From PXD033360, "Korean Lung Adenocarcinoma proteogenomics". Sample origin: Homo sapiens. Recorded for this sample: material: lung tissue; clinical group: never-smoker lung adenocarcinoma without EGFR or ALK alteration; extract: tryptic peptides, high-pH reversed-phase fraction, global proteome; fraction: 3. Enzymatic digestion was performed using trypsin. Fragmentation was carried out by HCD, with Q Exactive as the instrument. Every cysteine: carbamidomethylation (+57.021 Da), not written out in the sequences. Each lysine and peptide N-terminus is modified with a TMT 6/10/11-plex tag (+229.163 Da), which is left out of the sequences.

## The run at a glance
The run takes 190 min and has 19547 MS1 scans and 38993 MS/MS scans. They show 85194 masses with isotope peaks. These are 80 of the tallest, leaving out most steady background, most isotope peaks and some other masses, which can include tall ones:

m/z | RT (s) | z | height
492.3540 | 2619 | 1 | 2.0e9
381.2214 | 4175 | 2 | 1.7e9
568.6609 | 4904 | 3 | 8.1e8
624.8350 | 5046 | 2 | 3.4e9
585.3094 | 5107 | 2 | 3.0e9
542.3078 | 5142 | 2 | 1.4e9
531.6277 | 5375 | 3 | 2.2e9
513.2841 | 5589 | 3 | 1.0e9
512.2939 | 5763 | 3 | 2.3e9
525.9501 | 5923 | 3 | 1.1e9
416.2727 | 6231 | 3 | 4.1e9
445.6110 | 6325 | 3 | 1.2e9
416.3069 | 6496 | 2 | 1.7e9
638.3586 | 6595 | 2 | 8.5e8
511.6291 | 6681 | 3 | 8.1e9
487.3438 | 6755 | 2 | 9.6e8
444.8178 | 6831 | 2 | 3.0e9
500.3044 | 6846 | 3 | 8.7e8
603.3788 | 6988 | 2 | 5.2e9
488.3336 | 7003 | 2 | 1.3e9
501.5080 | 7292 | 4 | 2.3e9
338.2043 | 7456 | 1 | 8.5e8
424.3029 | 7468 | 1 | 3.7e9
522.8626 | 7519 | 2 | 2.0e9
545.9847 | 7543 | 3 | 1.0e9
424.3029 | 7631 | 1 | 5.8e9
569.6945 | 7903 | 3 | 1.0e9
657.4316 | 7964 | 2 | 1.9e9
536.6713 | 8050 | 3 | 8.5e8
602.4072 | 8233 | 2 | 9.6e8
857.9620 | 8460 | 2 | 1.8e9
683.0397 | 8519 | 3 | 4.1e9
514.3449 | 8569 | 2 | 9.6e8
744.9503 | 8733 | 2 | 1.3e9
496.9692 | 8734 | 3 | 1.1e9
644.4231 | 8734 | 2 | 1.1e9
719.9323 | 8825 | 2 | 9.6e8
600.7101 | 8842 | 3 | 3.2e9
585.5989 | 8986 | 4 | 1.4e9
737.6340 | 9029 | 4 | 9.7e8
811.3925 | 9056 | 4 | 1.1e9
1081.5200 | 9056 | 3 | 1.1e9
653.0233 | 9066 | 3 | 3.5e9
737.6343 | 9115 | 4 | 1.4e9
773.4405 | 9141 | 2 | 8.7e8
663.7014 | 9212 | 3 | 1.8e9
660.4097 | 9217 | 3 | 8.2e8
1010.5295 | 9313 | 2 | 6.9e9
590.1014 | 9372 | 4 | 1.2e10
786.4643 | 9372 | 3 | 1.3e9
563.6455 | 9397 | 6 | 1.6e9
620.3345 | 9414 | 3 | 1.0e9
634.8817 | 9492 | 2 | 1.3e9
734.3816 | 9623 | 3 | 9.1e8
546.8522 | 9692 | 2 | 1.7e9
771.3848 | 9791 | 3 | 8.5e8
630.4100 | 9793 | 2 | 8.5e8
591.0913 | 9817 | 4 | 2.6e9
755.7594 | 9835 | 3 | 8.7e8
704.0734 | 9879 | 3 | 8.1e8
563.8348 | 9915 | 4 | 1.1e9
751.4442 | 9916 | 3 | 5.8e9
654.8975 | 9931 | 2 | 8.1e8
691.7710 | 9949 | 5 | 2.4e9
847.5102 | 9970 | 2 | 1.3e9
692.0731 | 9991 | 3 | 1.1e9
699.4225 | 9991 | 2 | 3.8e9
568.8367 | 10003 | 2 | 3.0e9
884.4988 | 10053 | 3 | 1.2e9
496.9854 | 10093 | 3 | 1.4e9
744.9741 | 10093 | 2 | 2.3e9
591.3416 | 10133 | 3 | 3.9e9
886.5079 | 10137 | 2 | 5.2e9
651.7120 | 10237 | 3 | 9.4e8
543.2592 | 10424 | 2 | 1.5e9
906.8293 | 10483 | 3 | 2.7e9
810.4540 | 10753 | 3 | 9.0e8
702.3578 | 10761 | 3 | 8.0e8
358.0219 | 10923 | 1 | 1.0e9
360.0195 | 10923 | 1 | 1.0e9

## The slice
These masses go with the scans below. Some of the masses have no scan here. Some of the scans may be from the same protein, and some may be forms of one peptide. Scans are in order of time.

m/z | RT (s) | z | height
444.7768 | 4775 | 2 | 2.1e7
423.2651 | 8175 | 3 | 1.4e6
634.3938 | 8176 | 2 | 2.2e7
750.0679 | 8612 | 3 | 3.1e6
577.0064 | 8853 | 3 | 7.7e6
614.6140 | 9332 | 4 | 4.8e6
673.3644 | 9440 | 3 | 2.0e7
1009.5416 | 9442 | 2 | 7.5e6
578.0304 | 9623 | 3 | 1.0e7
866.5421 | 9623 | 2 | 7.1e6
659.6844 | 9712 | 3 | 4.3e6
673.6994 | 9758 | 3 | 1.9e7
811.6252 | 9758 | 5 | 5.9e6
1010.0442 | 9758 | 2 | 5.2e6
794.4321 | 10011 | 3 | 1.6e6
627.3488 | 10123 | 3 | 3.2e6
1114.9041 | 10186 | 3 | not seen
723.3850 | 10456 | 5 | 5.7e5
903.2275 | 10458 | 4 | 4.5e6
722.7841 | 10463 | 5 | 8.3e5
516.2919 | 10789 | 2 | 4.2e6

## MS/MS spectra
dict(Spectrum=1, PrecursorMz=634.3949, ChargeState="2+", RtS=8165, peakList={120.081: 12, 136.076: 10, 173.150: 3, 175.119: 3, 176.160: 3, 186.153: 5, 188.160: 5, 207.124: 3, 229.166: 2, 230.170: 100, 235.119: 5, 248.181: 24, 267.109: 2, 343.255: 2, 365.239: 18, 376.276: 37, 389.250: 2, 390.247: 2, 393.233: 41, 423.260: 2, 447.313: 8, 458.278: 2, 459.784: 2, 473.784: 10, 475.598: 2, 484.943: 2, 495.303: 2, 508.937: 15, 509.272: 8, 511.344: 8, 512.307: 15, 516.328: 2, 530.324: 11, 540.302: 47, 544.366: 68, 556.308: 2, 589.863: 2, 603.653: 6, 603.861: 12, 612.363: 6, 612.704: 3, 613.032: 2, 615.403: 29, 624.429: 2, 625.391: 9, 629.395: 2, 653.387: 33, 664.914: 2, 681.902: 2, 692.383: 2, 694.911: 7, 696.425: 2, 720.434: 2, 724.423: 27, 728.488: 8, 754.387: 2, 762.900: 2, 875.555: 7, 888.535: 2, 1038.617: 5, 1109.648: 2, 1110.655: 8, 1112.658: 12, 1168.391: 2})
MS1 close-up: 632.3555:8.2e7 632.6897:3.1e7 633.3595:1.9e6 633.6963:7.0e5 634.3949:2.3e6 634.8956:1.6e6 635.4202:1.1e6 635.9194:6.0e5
Interpreted peaks:
376.276,y1
447.313,y2
544.366,y3
615.403,y4
728.488,y5
875.555,y6
393.233,b1
540.302,b2
653.387,b3
724.423,b4
365.239,a1
512.307,a2
696.425,a4
625.391,prec-H2O++
120.081,Imm-F
136.076,Imm-Y
230.170,intact tag
Match: YFIAPAK
Confidence: very strong, 99%
Also possible: none in contention
Protein: Laminin subunit gamma-1 (LAMC1, P11047)

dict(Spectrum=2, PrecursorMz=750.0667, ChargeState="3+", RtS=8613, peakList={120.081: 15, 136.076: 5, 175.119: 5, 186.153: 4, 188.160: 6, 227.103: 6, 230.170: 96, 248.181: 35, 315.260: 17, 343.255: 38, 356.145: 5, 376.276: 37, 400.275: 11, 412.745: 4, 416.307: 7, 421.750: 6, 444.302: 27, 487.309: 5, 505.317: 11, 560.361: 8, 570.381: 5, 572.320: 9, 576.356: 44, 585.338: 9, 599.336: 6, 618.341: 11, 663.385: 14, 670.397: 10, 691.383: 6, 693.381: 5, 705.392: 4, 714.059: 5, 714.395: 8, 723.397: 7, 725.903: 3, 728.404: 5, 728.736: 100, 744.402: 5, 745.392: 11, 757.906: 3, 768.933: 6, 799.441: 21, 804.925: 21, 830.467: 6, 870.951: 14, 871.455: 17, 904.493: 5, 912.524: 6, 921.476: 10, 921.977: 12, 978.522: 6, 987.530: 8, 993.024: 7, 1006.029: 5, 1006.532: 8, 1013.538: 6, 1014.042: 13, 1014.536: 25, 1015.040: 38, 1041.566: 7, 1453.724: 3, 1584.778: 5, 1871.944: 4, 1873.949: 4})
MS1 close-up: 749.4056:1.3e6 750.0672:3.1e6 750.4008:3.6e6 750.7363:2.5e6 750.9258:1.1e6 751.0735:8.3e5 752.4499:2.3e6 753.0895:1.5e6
Interpreted peaks:
376.276,y1
505.317,y2
576.356,y3
691.383,y4
904.493,y6
343.255,b1
444.302,b2
670.397,b4
799.441,b5
912.524,b6
1041.566,b7
599.336,b8++
487.309,y2-H2O
987.530,y7-CH4SO
315.260,a1
416.307,a2
728.736,prec-CH4SO+++
356.145,internal-PEE
230.170,intact tag
Match: LTPEEIERM[Oxidation]VNDAEK
Confidence: very strong, 99%
Also possible: none in contention
Protein: Endoplasmic reticulum chaperone BiP (HSPA5, P11021)

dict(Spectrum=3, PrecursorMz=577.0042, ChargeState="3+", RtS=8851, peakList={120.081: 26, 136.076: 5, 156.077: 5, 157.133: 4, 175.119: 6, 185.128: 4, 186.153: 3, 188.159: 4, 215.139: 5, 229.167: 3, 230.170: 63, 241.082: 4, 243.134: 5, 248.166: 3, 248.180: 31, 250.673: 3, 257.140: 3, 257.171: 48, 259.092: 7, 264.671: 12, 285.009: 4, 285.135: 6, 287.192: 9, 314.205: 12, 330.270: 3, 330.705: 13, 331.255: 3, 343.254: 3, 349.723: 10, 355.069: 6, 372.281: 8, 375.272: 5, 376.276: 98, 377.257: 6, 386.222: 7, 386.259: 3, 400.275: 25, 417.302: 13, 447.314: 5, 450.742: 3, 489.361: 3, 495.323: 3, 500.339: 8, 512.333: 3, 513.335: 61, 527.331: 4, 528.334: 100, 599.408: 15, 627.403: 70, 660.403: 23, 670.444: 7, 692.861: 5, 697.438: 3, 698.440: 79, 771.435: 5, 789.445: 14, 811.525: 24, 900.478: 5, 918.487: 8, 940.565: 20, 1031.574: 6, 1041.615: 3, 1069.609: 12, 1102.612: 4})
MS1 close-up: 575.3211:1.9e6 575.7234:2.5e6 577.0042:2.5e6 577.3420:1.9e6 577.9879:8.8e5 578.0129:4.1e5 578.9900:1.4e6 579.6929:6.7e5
Interpreted peaks:
376.276,y1
513.335,y2
257.171,y2++
660.403,y3
330.705,y3++
789.445,y4
918.487,y5
1031.574,y6
1102.612,y7
287.192,b1
400.275,b2
528.334,b3
627.403,b4
698.440,b5
811.525,b6
940.565,b7
1069.609,b8
495.323,y2-H2O
771.435,y4-H2O
386.222,y4-H2O++
900.478,y5-H2O
450.742,y5-H2O++
372.281,a2
500.339,a3
599.408,a4
670.444,a5
1041.615,a8
157.133,internal-AL-CO
185.128,internal-AL
215.139,internal-LE-CO
241.082,internal-EE-H2O
243.134,internal-LE
257.140,internal-FH-CO
259.092,internal-EE
285.135,internal-FH
120.081,Imm-F
230.170,intact tag
Match: GLQVALEEFHK
Confidence: very strong, 99%
Also possible: none in contention
Protein: Retinoic acid receptor responder protein 2 (RARRES2, Q99969)

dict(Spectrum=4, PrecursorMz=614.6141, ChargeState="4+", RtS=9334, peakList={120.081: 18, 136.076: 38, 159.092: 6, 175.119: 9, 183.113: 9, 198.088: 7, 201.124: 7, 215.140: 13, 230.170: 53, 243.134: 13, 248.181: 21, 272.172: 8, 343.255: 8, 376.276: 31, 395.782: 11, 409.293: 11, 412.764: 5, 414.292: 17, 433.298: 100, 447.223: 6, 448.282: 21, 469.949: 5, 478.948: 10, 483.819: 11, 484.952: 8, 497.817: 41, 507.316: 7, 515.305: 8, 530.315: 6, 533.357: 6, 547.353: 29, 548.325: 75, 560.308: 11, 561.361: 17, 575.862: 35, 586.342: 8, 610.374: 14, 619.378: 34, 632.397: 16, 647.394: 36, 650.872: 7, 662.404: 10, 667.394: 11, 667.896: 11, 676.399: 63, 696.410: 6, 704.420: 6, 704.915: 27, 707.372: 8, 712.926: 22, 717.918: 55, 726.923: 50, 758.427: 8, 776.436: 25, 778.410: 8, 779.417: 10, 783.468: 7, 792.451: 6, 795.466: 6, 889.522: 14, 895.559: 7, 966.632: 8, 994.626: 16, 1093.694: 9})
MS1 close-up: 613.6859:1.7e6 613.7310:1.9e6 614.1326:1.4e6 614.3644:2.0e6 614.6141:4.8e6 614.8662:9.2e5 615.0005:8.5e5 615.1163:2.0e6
Interpreted peaks: no ion series assigned
Match: no reliable match

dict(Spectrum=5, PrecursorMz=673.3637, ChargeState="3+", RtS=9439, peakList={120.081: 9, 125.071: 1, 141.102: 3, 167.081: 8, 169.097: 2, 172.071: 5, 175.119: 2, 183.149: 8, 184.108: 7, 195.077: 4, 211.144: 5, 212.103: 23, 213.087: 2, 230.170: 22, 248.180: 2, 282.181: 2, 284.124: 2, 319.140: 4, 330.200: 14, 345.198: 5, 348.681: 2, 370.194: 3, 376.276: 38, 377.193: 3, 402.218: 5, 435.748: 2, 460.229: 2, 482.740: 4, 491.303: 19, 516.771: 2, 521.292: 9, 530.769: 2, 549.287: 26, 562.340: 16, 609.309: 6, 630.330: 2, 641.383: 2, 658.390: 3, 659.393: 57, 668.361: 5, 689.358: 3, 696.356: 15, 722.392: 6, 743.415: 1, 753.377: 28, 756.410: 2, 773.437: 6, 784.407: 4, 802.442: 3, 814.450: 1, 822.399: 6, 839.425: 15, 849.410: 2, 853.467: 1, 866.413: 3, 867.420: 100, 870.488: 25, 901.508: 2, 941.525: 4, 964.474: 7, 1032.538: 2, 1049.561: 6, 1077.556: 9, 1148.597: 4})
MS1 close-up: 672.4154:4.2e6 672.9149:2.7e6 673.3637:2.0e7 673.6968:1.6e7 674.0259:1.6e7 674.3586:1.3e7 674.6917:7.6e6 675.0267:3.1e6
Interpreted peaks:
376.276,y1
491.303,y2
562.340,y3
659.393,y4
330.200,y4++
773.437,y5
870.488,y6
435.748,y6++
941.525,y7
345.198,b1
402.218,b2
549.287,b3
696.356,b4
753.377,b5
867.420,b6
964.474,b7
1077.556,b8
1148.597,b9
641.383,y4-H2O
756.410,y5-NH3
853.467,y6-NH3
849.410,b6-H2O
521.292,a3
668.361,a4
839.425,a6
1049.561,a8
141.102,internal-AP-CO
169.097,internal-AP
172.071,internal-GN
183.149,internal-PL-CO
184.108,internal-NP-CO
211.144,internal-PL
212.103,internal-NP
282.181,internal-PLA
284.124,internal-PAD
319.140,internal-FGN
120.081,Imm-F
230.170,intact tag
Match: DGFFGNPLAPNPADK
Confidence: very strong, 99%
Also possible: none in contention
Protein: Laminin subunit gamma-1 (LAMC1, P11047)

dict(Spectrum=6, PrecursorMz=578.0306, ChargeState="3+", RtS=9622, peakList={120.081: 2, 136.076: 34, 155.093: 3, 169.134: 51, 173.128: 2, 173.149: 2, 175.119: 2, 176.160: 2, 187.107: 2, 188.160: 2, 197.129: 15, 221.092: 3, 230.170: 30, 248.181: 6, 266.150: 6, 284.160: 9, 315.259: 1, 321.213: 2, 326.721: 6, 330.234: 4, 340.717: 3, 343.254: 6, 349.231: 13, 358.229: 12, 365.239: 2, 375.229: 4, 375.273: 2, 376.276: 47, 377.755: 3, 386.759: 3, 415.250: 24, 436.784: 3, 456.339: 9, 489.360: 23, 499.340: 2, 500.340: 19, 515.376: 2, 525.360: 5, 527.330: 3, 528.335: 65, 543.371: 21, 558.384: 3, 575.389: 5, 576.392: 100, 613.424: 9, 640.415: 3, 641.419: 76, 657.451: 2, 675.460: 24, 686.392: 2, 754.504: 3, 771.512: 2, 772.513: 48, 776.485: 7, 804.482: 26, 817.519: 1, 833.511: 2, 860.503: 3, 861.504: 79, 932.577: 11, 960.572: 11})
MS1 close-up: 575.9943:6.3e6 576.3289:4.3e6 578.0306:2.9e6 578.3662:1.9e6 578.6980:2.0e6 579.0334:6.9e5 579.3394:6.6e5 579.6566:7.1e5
Interpreted peaks:
376.276,y1
489.360,y2
576.392,y3
675.460,y4
772.513,y5
386.759,y5++
358.229,b1
415.250,b2
528.335,b3
641.419,b4
804.482,b5
861.504,b6
960.572,b7
558.384,y3-H2O
657.451,y4-H2O
754.504,y5-H2O
377.755,y5-H2O++
330.234,a1
500.340,a3
613.424,a4
776.485,a5
833.511,a6
932.577,a7
169.134,internal-VP-CO
187.107,internal-VS
197.129,internal-VP
221.092,internal-YG
266.150,internal-PVS-H2O
284.160,internal-PVS
136.076,Imm-Y
230.170,intact tag
Match: QGLLYGVPVSLK
Confidence: very strong, 99%
Also possible: none in contention
Protein: Fatty-acid amide hydrolase 1 (FAAH, O00519)

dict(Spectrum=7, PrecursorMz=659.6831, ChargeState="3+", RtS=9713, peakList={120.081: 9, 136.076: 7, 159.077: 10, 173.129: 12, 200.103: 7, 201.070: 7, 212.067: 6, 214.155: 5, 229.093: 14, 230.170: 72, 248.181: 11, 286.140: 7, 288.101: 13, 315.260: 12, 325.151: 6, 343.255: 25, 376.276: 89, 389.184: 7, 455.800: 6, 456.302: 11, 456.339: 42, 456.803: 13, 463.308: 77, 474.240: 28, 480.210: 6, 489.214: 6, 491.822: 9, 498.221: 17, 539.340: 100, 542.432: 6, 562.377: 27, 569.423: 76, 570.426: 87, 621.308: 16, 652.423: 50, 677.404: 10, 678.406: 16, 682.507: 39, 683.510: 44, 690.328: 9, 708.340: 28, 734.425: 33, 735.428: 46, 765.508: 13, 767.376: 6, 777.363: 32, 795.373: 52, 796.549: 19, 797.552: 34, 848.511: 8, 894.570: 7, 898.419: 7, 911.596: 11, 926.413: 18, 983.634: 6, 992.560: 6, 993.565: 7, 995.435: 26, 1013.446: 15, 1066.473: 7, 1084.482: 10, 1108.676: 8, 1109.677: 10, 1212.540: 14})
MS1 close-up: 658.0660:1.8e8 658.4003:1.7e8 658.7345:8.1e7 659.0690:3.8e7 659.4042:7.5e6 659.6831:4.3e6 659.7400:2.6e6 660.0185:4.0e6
Interpreted peaks:
376.276,y1
539.340,y2
652.423,y3
765.508,y4
474.240,b2
621.308,b3
708.340,b4
795.373,b5
926.413,b6
1013.446,b7
1084.482,b8
1212.540,b9
690.328,b4-H2O
777.363,b5-H2O
995.435,b7-H2O
1066.473,b8-H2O
767.376,a5
898.419,a6
120.081,Imm-F
136.076,Imm-Y
230.170,intact tag
Match: EDFSSMSAQLLYK
Confidence: very strong, 99%
Also possible: none in contention
Protein: Rabankyrin-5 (ANKFY1, Q9P2R3)

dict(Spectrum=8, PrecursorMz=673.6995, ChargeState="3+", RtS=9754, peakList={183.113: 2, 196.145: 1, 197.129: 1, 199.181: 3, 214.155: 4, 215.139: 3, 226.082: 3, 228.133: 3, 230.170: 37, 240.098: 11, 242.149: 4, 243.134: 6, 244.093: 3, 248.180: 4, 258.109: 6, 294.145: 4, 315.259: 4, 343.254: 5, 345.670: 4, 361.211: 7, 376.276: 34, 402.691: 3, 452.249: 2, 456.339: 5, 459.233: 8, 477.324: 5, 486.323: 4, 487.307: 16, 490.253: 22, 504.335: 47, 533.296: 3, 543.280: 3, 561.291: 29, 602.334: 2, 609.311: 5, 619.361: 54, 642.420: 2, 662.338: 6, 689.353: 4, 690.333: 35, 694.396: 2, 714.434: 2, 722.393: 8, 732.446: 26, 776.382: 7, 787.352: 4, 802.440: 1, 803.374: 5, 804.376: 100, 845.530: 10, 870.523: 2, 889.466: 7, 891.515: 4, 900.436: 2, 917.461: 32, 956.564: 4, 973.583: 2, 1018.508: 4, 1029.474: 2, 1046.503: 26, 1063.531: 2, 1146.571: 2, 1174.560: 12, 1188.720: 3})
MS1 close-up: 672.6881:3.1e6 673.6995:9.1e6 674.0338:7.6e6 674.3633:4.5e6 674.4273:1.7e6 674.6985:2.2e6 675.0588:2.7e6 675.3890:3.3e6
Interpreted peaks:
376.276,y1
504.335,y2
619.361,y3
732.446,y4
845.530,y5
973.583,y6
361.211,b1
490.253,b2
561.291,b3
690.333,b4
804.376,b5
917.461,b6
1046.503,b7
1174.560,b8
486.323,y2-H2O
602.334,y3-NH3
714.434,y4-H2O
956.564,y6-NH3
543.280,b3-H2O
787.352,b5-NH3
900.436,b6-NH3
1029.474,b7-NH3
533.296,a3
662.338,a4
776.382,a5
889.466,a6
1018.508,a7
1146.571,a8
214.155,internal-QL-CO
215.139,internal-LE-CO
226.082,internal-EN-H2O
228.133,internal-NL
240.098,internal-EQ-H2O
242.149,internal-QL
243.134,internal-LE
244.093,internal-EN
258.109,internal-EQ
230.170,intact tag
Match: MEAENLEQLIDQK
Confidence: very strong, 99%
Also possible: none in contention
Protein: Laminin subunit gamma-1 (LAMC1, P11047)

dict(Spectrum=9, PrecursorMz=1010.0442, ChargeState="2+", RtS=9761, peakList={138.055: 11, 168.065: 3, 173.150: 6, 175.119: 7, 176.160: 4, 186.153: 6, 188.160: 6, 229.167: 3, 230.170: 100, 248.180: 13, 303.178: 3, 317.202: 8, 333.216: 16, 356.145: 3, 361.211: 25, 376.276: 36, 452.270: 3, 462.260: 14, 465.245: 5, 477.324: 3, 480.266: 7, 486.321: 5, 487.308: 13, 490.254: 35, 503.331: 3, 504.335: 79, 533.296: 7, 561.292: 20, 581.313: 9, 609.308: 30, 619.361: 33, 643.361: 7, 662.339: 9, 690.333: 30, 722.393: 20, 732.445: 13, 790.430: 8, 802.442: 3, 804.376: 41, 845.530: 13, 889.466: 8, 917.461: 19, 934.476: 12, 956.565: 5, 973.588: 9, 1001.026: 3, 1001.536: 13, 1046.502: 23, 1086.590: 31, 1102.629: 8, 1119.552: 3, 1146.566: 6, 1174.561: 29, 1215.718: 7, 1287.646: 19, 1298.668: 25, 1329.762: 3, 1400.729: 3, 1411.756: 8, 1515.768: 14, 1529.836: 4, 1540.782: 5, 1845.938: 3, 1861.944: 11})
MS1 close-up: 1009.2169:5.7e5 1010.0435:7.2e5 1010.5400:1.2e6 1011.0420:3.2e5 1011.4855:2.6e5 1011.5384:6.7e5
Same neutral mass as scan 8, at another charge and at about the same time. The peaks in common include scan 8's b7, b8, y1, y2, y3, y4, y5 and y6.
Interpreted peaks:
376.276,y1
504.335,y2
619.361,y3
732.445,y4
845.530,y5
973.588,y6
1102.629,y7
1215.718,y8
1329.762,y9
1529.836,y11
361.211,b1
490.254,b2
561.292,b3
690.333,b4
804.376,b5
917.461,b6
1046.502,b7
1174.561,b8
1287.646,b9
1400.729,b10
1515.768,b11
486.321,y2-H2O
487.308,y2-NH3
956.565,y6-NH3
333.216,a1
462.260,a2
533.296,a3
662.339,a4
889.466,a6
1146.566,a8
1001.536,prec-NH3++
230.170,intact tag
Match: MEAENLEQLIDQK
Confidence: very strong, 99%
Also possible: none in contention
Protein: Laminin subunit gamma-1 (LAMC1, P11047)

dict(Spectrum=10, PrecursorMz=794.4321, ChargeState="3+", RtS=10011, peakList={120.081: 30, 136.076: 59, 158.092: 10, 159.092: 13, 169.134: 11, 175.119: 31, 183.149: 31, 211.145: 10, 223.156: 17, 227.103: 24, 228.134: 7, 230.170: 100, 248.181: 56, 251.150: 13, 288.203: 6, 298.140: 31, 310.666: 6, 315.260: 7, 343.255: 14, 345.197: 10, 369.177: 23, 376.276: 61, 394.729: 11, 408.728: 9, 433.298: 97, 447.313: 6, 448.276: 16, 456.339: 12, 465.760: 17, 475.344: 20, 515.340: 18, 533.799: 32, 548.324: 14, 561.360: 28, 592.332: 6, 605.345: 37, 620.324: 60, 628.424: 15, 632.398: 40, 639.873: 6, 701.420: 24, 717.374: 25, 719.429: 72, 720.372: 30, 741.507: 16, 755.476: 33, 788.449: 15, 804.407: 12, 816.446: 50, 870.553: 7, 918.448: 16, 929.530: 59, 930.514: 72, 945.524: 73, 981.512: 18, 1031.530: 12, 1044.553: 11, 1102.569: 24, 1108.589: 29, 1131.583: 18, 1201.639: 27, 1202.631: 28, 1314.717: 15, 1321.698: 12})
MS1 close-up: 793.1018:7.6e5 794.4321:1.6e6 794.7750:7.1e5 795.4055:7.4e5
Interpreted peaks:
175.119,y1
310.666,y6++
804.407,y8
918.448,y9
1031.530,y10
1102.569,y11
1201.639,y12
1314.717,y13
345.197,b1
620.324,b3
717.374,b4
816.446,b5
929.530,b6
533.799,b7++
639.873,b9++
158.092,y1-NH3
592.332,a3
788.449,a5
120.081,Imm-F
230.170,intact tag
Match: DFQPVLHLVALNSPLSGGMR isolated at M+1
Confidence: strong, 85%
Also possible: none in contention
Protein: Collagen alpha-1(XVIII) chain (COL18A1, P39060)

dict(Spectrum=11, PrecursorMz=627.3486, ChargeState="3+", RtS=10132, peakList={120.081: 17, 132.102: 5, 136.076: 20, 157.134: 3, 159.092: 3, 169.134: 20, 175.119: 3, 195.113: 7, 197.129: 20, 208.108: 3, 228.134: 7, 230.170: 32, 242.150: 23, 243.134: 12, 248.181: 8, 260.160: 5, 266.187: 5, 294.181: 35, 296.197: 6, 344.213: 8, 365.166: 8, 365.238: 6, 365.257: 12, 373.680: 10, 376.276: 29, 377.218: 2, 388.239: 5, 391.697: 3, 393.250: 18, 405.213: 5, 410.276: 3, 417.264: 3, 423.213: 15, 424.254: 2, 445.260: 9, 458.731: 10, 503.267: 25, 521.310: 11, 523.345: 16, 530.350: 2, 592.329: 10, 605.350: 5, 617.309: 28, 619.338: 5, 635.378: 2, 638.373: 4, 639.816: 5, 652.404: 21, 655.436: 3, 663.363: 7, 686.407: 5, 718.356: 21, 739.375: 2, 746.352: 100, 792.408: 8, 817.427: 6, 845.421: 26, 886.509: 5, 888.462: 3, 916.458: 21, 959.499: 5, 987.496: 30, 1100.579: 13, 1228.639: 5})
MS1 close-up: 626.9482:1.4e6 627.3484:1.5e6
Interpreted peaks:
132.102,y1
260.160,y2
652.404,y6
388.239,b2
503.267,b3
617.309,b4
746.352,b5
845.421,b6
916.458,b7
987.496,b8
1100.579,b9
1228.639,b10
242.150,y2-H2O
243.134,y2-NH3
635.378,y6-NH3
718.356,a5
817.427,a6
888.462,a7
959.499,a8
294.181,internal-PPV
296.197,internal-PVV
393.250,internal-PPVV
424.254,internal-PVVQ
521.310,internal-PPVVQ
230.170,intact tag
Match: GTDNEVAALQPPVVQL
Confidence: very strong, 99%
Also possible: none in contention
Protein: Collagen alpha-1(XVIII) chain (COL18A1, P39060)

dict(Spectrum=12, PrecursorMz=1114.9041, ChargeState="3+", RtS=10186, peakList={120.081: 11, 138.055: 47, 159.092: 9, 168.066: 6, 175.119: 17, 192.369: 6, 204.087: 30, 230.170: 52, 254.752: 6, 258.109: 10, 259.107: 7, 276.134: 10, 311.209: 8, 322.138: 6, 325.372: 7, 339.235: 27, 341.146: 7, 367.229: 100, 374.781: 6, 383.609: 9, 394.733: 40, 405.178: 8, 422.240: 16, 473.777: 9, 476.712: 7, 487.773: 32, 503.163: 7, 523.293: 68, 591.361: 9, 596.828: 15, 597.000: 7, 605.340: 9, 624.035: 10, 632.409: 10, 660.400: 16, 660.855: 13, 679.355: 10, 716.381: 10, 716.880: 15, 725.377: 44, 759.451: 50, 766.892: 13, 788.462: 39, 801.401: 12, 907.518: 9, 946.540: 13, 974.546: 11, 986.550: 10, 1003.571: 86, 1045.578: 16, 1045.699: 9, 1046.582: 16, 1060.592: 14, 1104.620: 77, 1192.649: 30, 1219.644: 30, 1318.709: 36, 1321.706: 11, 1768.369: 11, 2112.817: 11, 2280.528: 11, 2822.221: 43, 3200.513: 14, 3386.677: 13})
Interpreted peaks:
175.119,y1
591.361,y5
759.451,y7
1003.571,y9
1104.620,y10
1219.644,y11
1318.709,y12
367.229,b1
660.400,b4
788.462,b5
394.733,b5++
974.546,b6
487.773,b6++
1045.578,b7
523.293,b7++
1192.649,b8
596.828,b8++
660.855,b9++
725.377,b10++
986.550,y9-NH3
766.892,b11-H2O++
339.235,a1
632.409,a4
946.540,a6
258.109,internal-QE
276.134,internal-FQ
405.178,internal-FQE
422.240,internal-PPVQ
679.355,internal-PPVQWA
120.081,Imm-F
159.092,Imm-W
230.170,intact tag
1046.582,b7 isotope
Match: HPPVQWAFQETSVESAVDTPFPAGIFVR isolated at M+1
Confidence: strong, 90%
Also possible: none in contention
Protein: Retinoic acid receptor responder protein 2 (RARRES2, Q99969)

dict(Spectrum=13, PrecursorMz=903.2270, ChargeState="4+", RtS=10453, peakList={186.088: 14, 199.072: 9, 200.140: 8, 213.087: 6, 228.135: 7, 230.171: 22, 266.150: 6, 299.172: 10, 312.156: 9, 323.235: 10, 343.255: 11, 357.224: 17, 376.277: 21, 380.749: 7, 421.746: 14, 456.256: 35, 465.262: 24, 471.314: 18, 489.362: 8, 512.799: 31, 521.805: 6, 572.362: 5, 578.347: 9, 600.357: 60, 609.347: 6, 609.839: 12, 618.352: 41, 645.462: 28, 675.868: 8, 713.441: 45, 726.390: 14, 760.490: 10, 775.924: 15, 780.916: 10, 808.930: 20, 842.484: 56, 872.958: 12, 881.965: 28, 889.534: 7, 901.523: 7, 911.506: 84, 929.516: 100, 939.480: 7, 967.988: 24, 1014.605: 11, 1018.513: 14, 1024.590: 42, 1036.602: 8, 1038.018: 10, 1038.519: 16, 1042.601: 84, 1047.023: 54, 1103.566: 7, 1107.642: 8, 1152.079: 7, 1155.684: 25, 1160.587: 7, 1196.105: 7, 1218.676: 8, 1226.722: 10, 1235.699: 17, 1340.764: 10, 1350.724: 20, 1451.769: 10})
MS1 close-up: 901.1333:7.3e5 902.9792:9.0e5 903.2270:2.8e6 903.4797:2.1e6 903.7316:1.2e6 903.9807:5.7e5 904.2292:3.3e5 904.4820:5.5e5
Interpreted peaks:
376.277,y1
489.362,y2
645.462,y3
323.235,y3++
760.490,y4
380.749,y4++
889.534,y5
1036.602,y6
1107.642,y7
1235.699,y8
618.352,y8++
1350.724,y9
675.868,y9++
1451.769,y10
726.390,y10++
775.924,y11++
343.255,b1
471.314,b2
600.357,b3
713.441,b4
842.484,b5
929.516,b6
1042.601,b7
1155.684,b8
1226.722,b9
1340.764,b10
1218.676,y8-NH3
609.347,y8-H2O++
609.839,y8-NH3++
911.506,b6-H2O
1024.590,b7-H2O
572.362,a3
901.523,a6
1014.605,a7
186.088,internal-AN
200.140,internal-NL-CO
228.135,internal-NL
299.172,internal-IAN
230.171,intact tag
Match: LQELESLIANLGTGDEM[Oxidation]VTDQAFEDRLK
Confidence: very strong, 99%
Also possible: none in contention
Protein: Laminin subunit gamma-1 (LAMC1, P11047)

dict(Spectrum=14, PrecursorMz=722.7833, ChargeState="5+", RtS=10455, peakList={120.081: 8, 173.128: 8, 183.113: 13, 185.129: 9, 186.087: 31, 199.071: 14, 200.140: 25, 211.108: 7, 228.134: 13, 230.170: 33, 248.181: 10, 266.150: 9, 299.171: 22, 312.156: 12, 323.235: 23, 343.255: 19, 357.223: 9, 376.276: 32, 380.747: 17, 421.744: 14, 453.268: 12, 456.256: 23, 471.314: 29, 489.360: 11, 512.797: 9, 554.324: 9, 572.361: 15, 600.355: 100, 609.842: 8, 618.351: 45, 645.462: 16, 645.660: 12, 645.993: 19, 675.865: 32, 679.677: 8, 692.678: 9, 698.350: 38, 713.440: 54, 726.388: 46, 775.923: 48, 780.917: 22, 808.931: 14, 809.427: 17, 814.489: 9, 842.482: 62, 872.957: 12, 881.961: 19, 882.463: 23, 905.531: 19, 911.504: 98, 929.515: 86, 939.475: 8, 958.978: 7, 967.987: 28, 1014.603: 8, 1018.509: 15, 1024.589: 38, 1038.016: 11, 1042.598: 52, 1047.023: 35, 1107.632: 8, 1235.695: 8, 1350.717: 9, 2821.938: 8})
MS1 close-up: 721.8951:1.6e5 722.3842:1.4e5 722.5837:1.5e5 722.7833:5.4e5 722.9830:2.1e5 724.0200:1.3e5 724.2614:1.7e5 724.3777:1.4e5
The same neutral mass as scan 13, at another charge and at about the same time. Shared peaks include scan 13's y4++, y7, y8, y8++, y9, y9++, y10++ and y11++.
Interpreted peaks:
376.276,y1
489.360,y2
645.462,y3
323.235,y3++
380.747,y4++
1107.632,y7
554.324,y7++
1235.695,y8
618.351,y8++
1350.717,y9
675.865,y9++
726.388,y10++
775.923,y11++
343.255,b1
471.314,b2
600.355,b3
713.440,b4
842.482,b5
929.515,b6
1042.598,b7
609.842,y8-NH3++
911.504,b6-H2O
1024.589,b7-H2O
572.361,a3
814.489,a5
1014.603,a7
185.129,internal-IA
186.087,internal-AN
200.140,internal-NL-CO
228.134,internal-NL
299.171,internal-IAN
120.081,Imm-F
230.170,intact tag
Match: LQELESLIANLGTGDEM[Oxidation]VTDQAFEDRLK
Confidence: very strong, 99%
Also possible: none in contention
Protein: Laminin subunit gamma-1 (LAMC1, P11047)

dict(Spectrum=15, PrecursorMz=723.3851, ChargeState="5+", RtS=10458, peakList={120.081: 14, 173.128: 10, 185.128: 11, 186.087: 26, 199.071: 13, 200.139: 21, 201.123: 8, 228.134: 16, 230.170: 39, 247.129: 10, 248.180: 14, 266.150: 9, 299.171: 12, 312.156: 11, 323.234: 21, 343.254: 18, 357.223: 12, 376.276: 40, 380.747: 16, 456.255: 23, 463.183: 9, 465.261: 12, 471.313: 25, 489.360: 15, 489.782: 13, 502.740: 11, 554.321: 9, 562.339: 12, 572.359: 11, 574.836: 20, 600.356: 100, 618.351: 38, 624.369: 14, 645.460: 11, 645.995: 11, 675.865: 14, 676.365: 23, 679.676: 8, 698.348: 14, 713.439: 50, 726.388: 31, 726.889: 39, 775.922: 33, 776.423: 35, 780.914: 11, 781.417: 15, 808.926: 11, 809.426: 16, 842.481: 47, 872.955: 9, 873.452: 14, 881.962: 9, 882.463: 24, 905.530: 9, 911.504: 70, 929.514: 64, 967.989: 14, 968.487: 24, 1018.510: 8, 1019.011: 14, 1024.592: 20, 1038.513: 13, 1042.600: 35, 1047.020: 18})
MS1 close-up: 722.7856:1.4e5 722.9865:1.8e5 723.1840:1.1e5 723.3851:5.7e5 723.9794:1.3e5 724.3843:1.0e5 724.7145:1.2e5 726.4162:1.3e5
Interpreted peaks:
376.276,y1
489.360,y2
645.460,y3
323.234,y3++
380.747,y4++
554.321,y7++
618.351,y8++
675.865,y9++
726.388,y10++
775.922,y11++
343.254,b1
471.313,b2
600.356,b3
713.439,b4
842.481,b5
929.514,b6
1042.600,b7
911.504,b6-H2O
1024.592,b7-H2O
572.359,a3
173.128,internal-SL-CO
185.128,internal-IA
186.087,internal-AN
200.139,internal-NL-CO
201.123,internal-SL
228.134,internal-NL
299.171,internal-IAN
463.183,internal-M[Oxidation]VTD
120.081,Imm-F
230.170,intact tag
676.365,y9++ isotope
726.889,y10++ isotope
776.423,y11++ isotope
Match: LQELESLIANLGTGDEM[Oxidation]VTDQAFEDRLK isolated at M+3
Confidence: strong, 95%
Also possible: none in contention
Protein: Laminin subunit gamma-1 (LAMC1, P11047)

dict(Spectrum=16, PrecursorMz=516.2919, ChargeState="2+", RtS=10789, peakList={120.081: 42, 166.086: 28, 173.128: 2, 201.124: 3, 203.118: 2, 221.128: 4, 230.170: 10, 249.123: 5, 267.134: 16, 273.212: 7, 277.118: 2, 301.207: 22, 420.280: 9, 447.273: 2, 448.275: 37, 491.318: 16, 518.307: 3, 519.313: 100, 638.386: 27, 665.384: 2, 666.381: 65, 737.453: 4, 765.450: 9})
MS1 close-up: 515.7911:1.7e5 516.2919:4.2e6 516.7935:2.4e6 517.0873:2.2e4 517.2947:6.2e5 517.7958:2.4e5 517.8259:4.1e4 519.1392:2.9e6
Interpreted peaks:
166.086,y1
267.134,y2
301.207,b1
448.275,b2
519.313,b3
666.381,b4
765.450,b5
249.123,y2-H2O
273.212,a1
420.280,a2
491.318,a3
638.386,a4
737.453,a5
173.128,internal-VT-CO
201.124,internal-VT
120.081,Imm-F
230.170,intact tag
Match: AFAFVTF
Confidence: very strong, 99%
Also possible: none in contention
Protein: TAR DNA-binding protein 43 (TARDBP, Q13148)

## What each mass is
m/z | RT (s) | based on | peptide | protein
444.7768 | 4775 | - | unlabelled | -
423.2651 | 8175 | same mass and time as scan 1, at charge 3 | YFIAPAK | LAMC1
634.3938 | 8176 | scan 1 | YFIAPAK | LAMC1
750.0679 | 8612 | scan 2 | LTPEEIERM[Oxidation]VNDAEK | HSPA5
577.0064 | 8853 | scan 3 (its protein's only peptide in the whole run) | GLQVALEEFHK | RARRES2 (rests on one peptide)
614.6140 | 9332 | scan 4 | unlabelled | -
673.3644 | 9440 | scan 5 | DGFFGNPLAPNPADK | LAMC1
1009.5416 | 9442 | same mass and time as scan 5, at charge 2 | DGFFGNPLAPNPADK | LAMC1
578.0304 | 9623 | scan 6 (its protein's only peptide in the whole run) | QGLLYGVPVSLK | FAAH (rests on one peptide)
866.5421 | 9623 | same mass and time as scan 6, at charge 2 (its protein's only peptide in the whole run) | QGLLYGVPVSLK | FAAH (rests on one peptide)
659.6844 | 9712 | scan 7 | EDFSSMSAQLLYK | ANKFY1
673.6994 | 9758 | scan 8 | MEAENLEQLIDQK | LAMC1
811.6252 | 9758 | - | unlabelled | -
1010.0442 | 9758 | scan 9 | MEAENLEQLIDQK | LAMC1
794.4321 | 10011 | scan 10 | DFQPVLHLVALNSPLSGGMR isolated at M+1 | COL18A1
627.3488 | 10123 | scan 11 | GTDNEVAALQPPVVQL | COL18A1
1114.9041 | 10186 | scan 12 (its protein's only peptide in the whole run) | HPPVQWAFQETSVESAVDTPFPAGIFVR isolated at M+1 | RARRES2 (rests on one peptide)
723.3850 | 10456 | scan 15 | LQELESLIANLGTGDEM[Oxidation]VTDQAFEDRLK isolated at M+3 | LAMC1
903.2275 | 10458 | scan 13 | LQELESLIANLGTGDEM[Oxidation]VTDQAFEDRLK | LAMC1
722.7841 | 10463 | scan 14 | LQELESLIANLGTGDEM[Oxidation]VTDQAFEDRLK | LAMC1
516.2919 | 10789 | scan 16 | AFAFVTF | TARDBP

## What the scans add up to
- Scans 1, 5, 8, 9, 13, 14 and 15: 4 peptides of Laminin subunit gamma-1 (LAMC1, P11047). These scans cover residues 558-564, 866-880, 1049-1076 and 1291-1303 of its 1609 residues.
- Scans 3 and 12: 2 peptides of Retinoic acid receptor responder protein 2 (RARRES2, Q99969). These scans cover residues 29-67 of its 163 residues.
- Scans 10 and 11: 2 peptides of Collagen alpha-1(XVIII) chain (COL18A1, P39060). These scans cover residues 1497-1512 and 1576-1595 of its 1754 residues.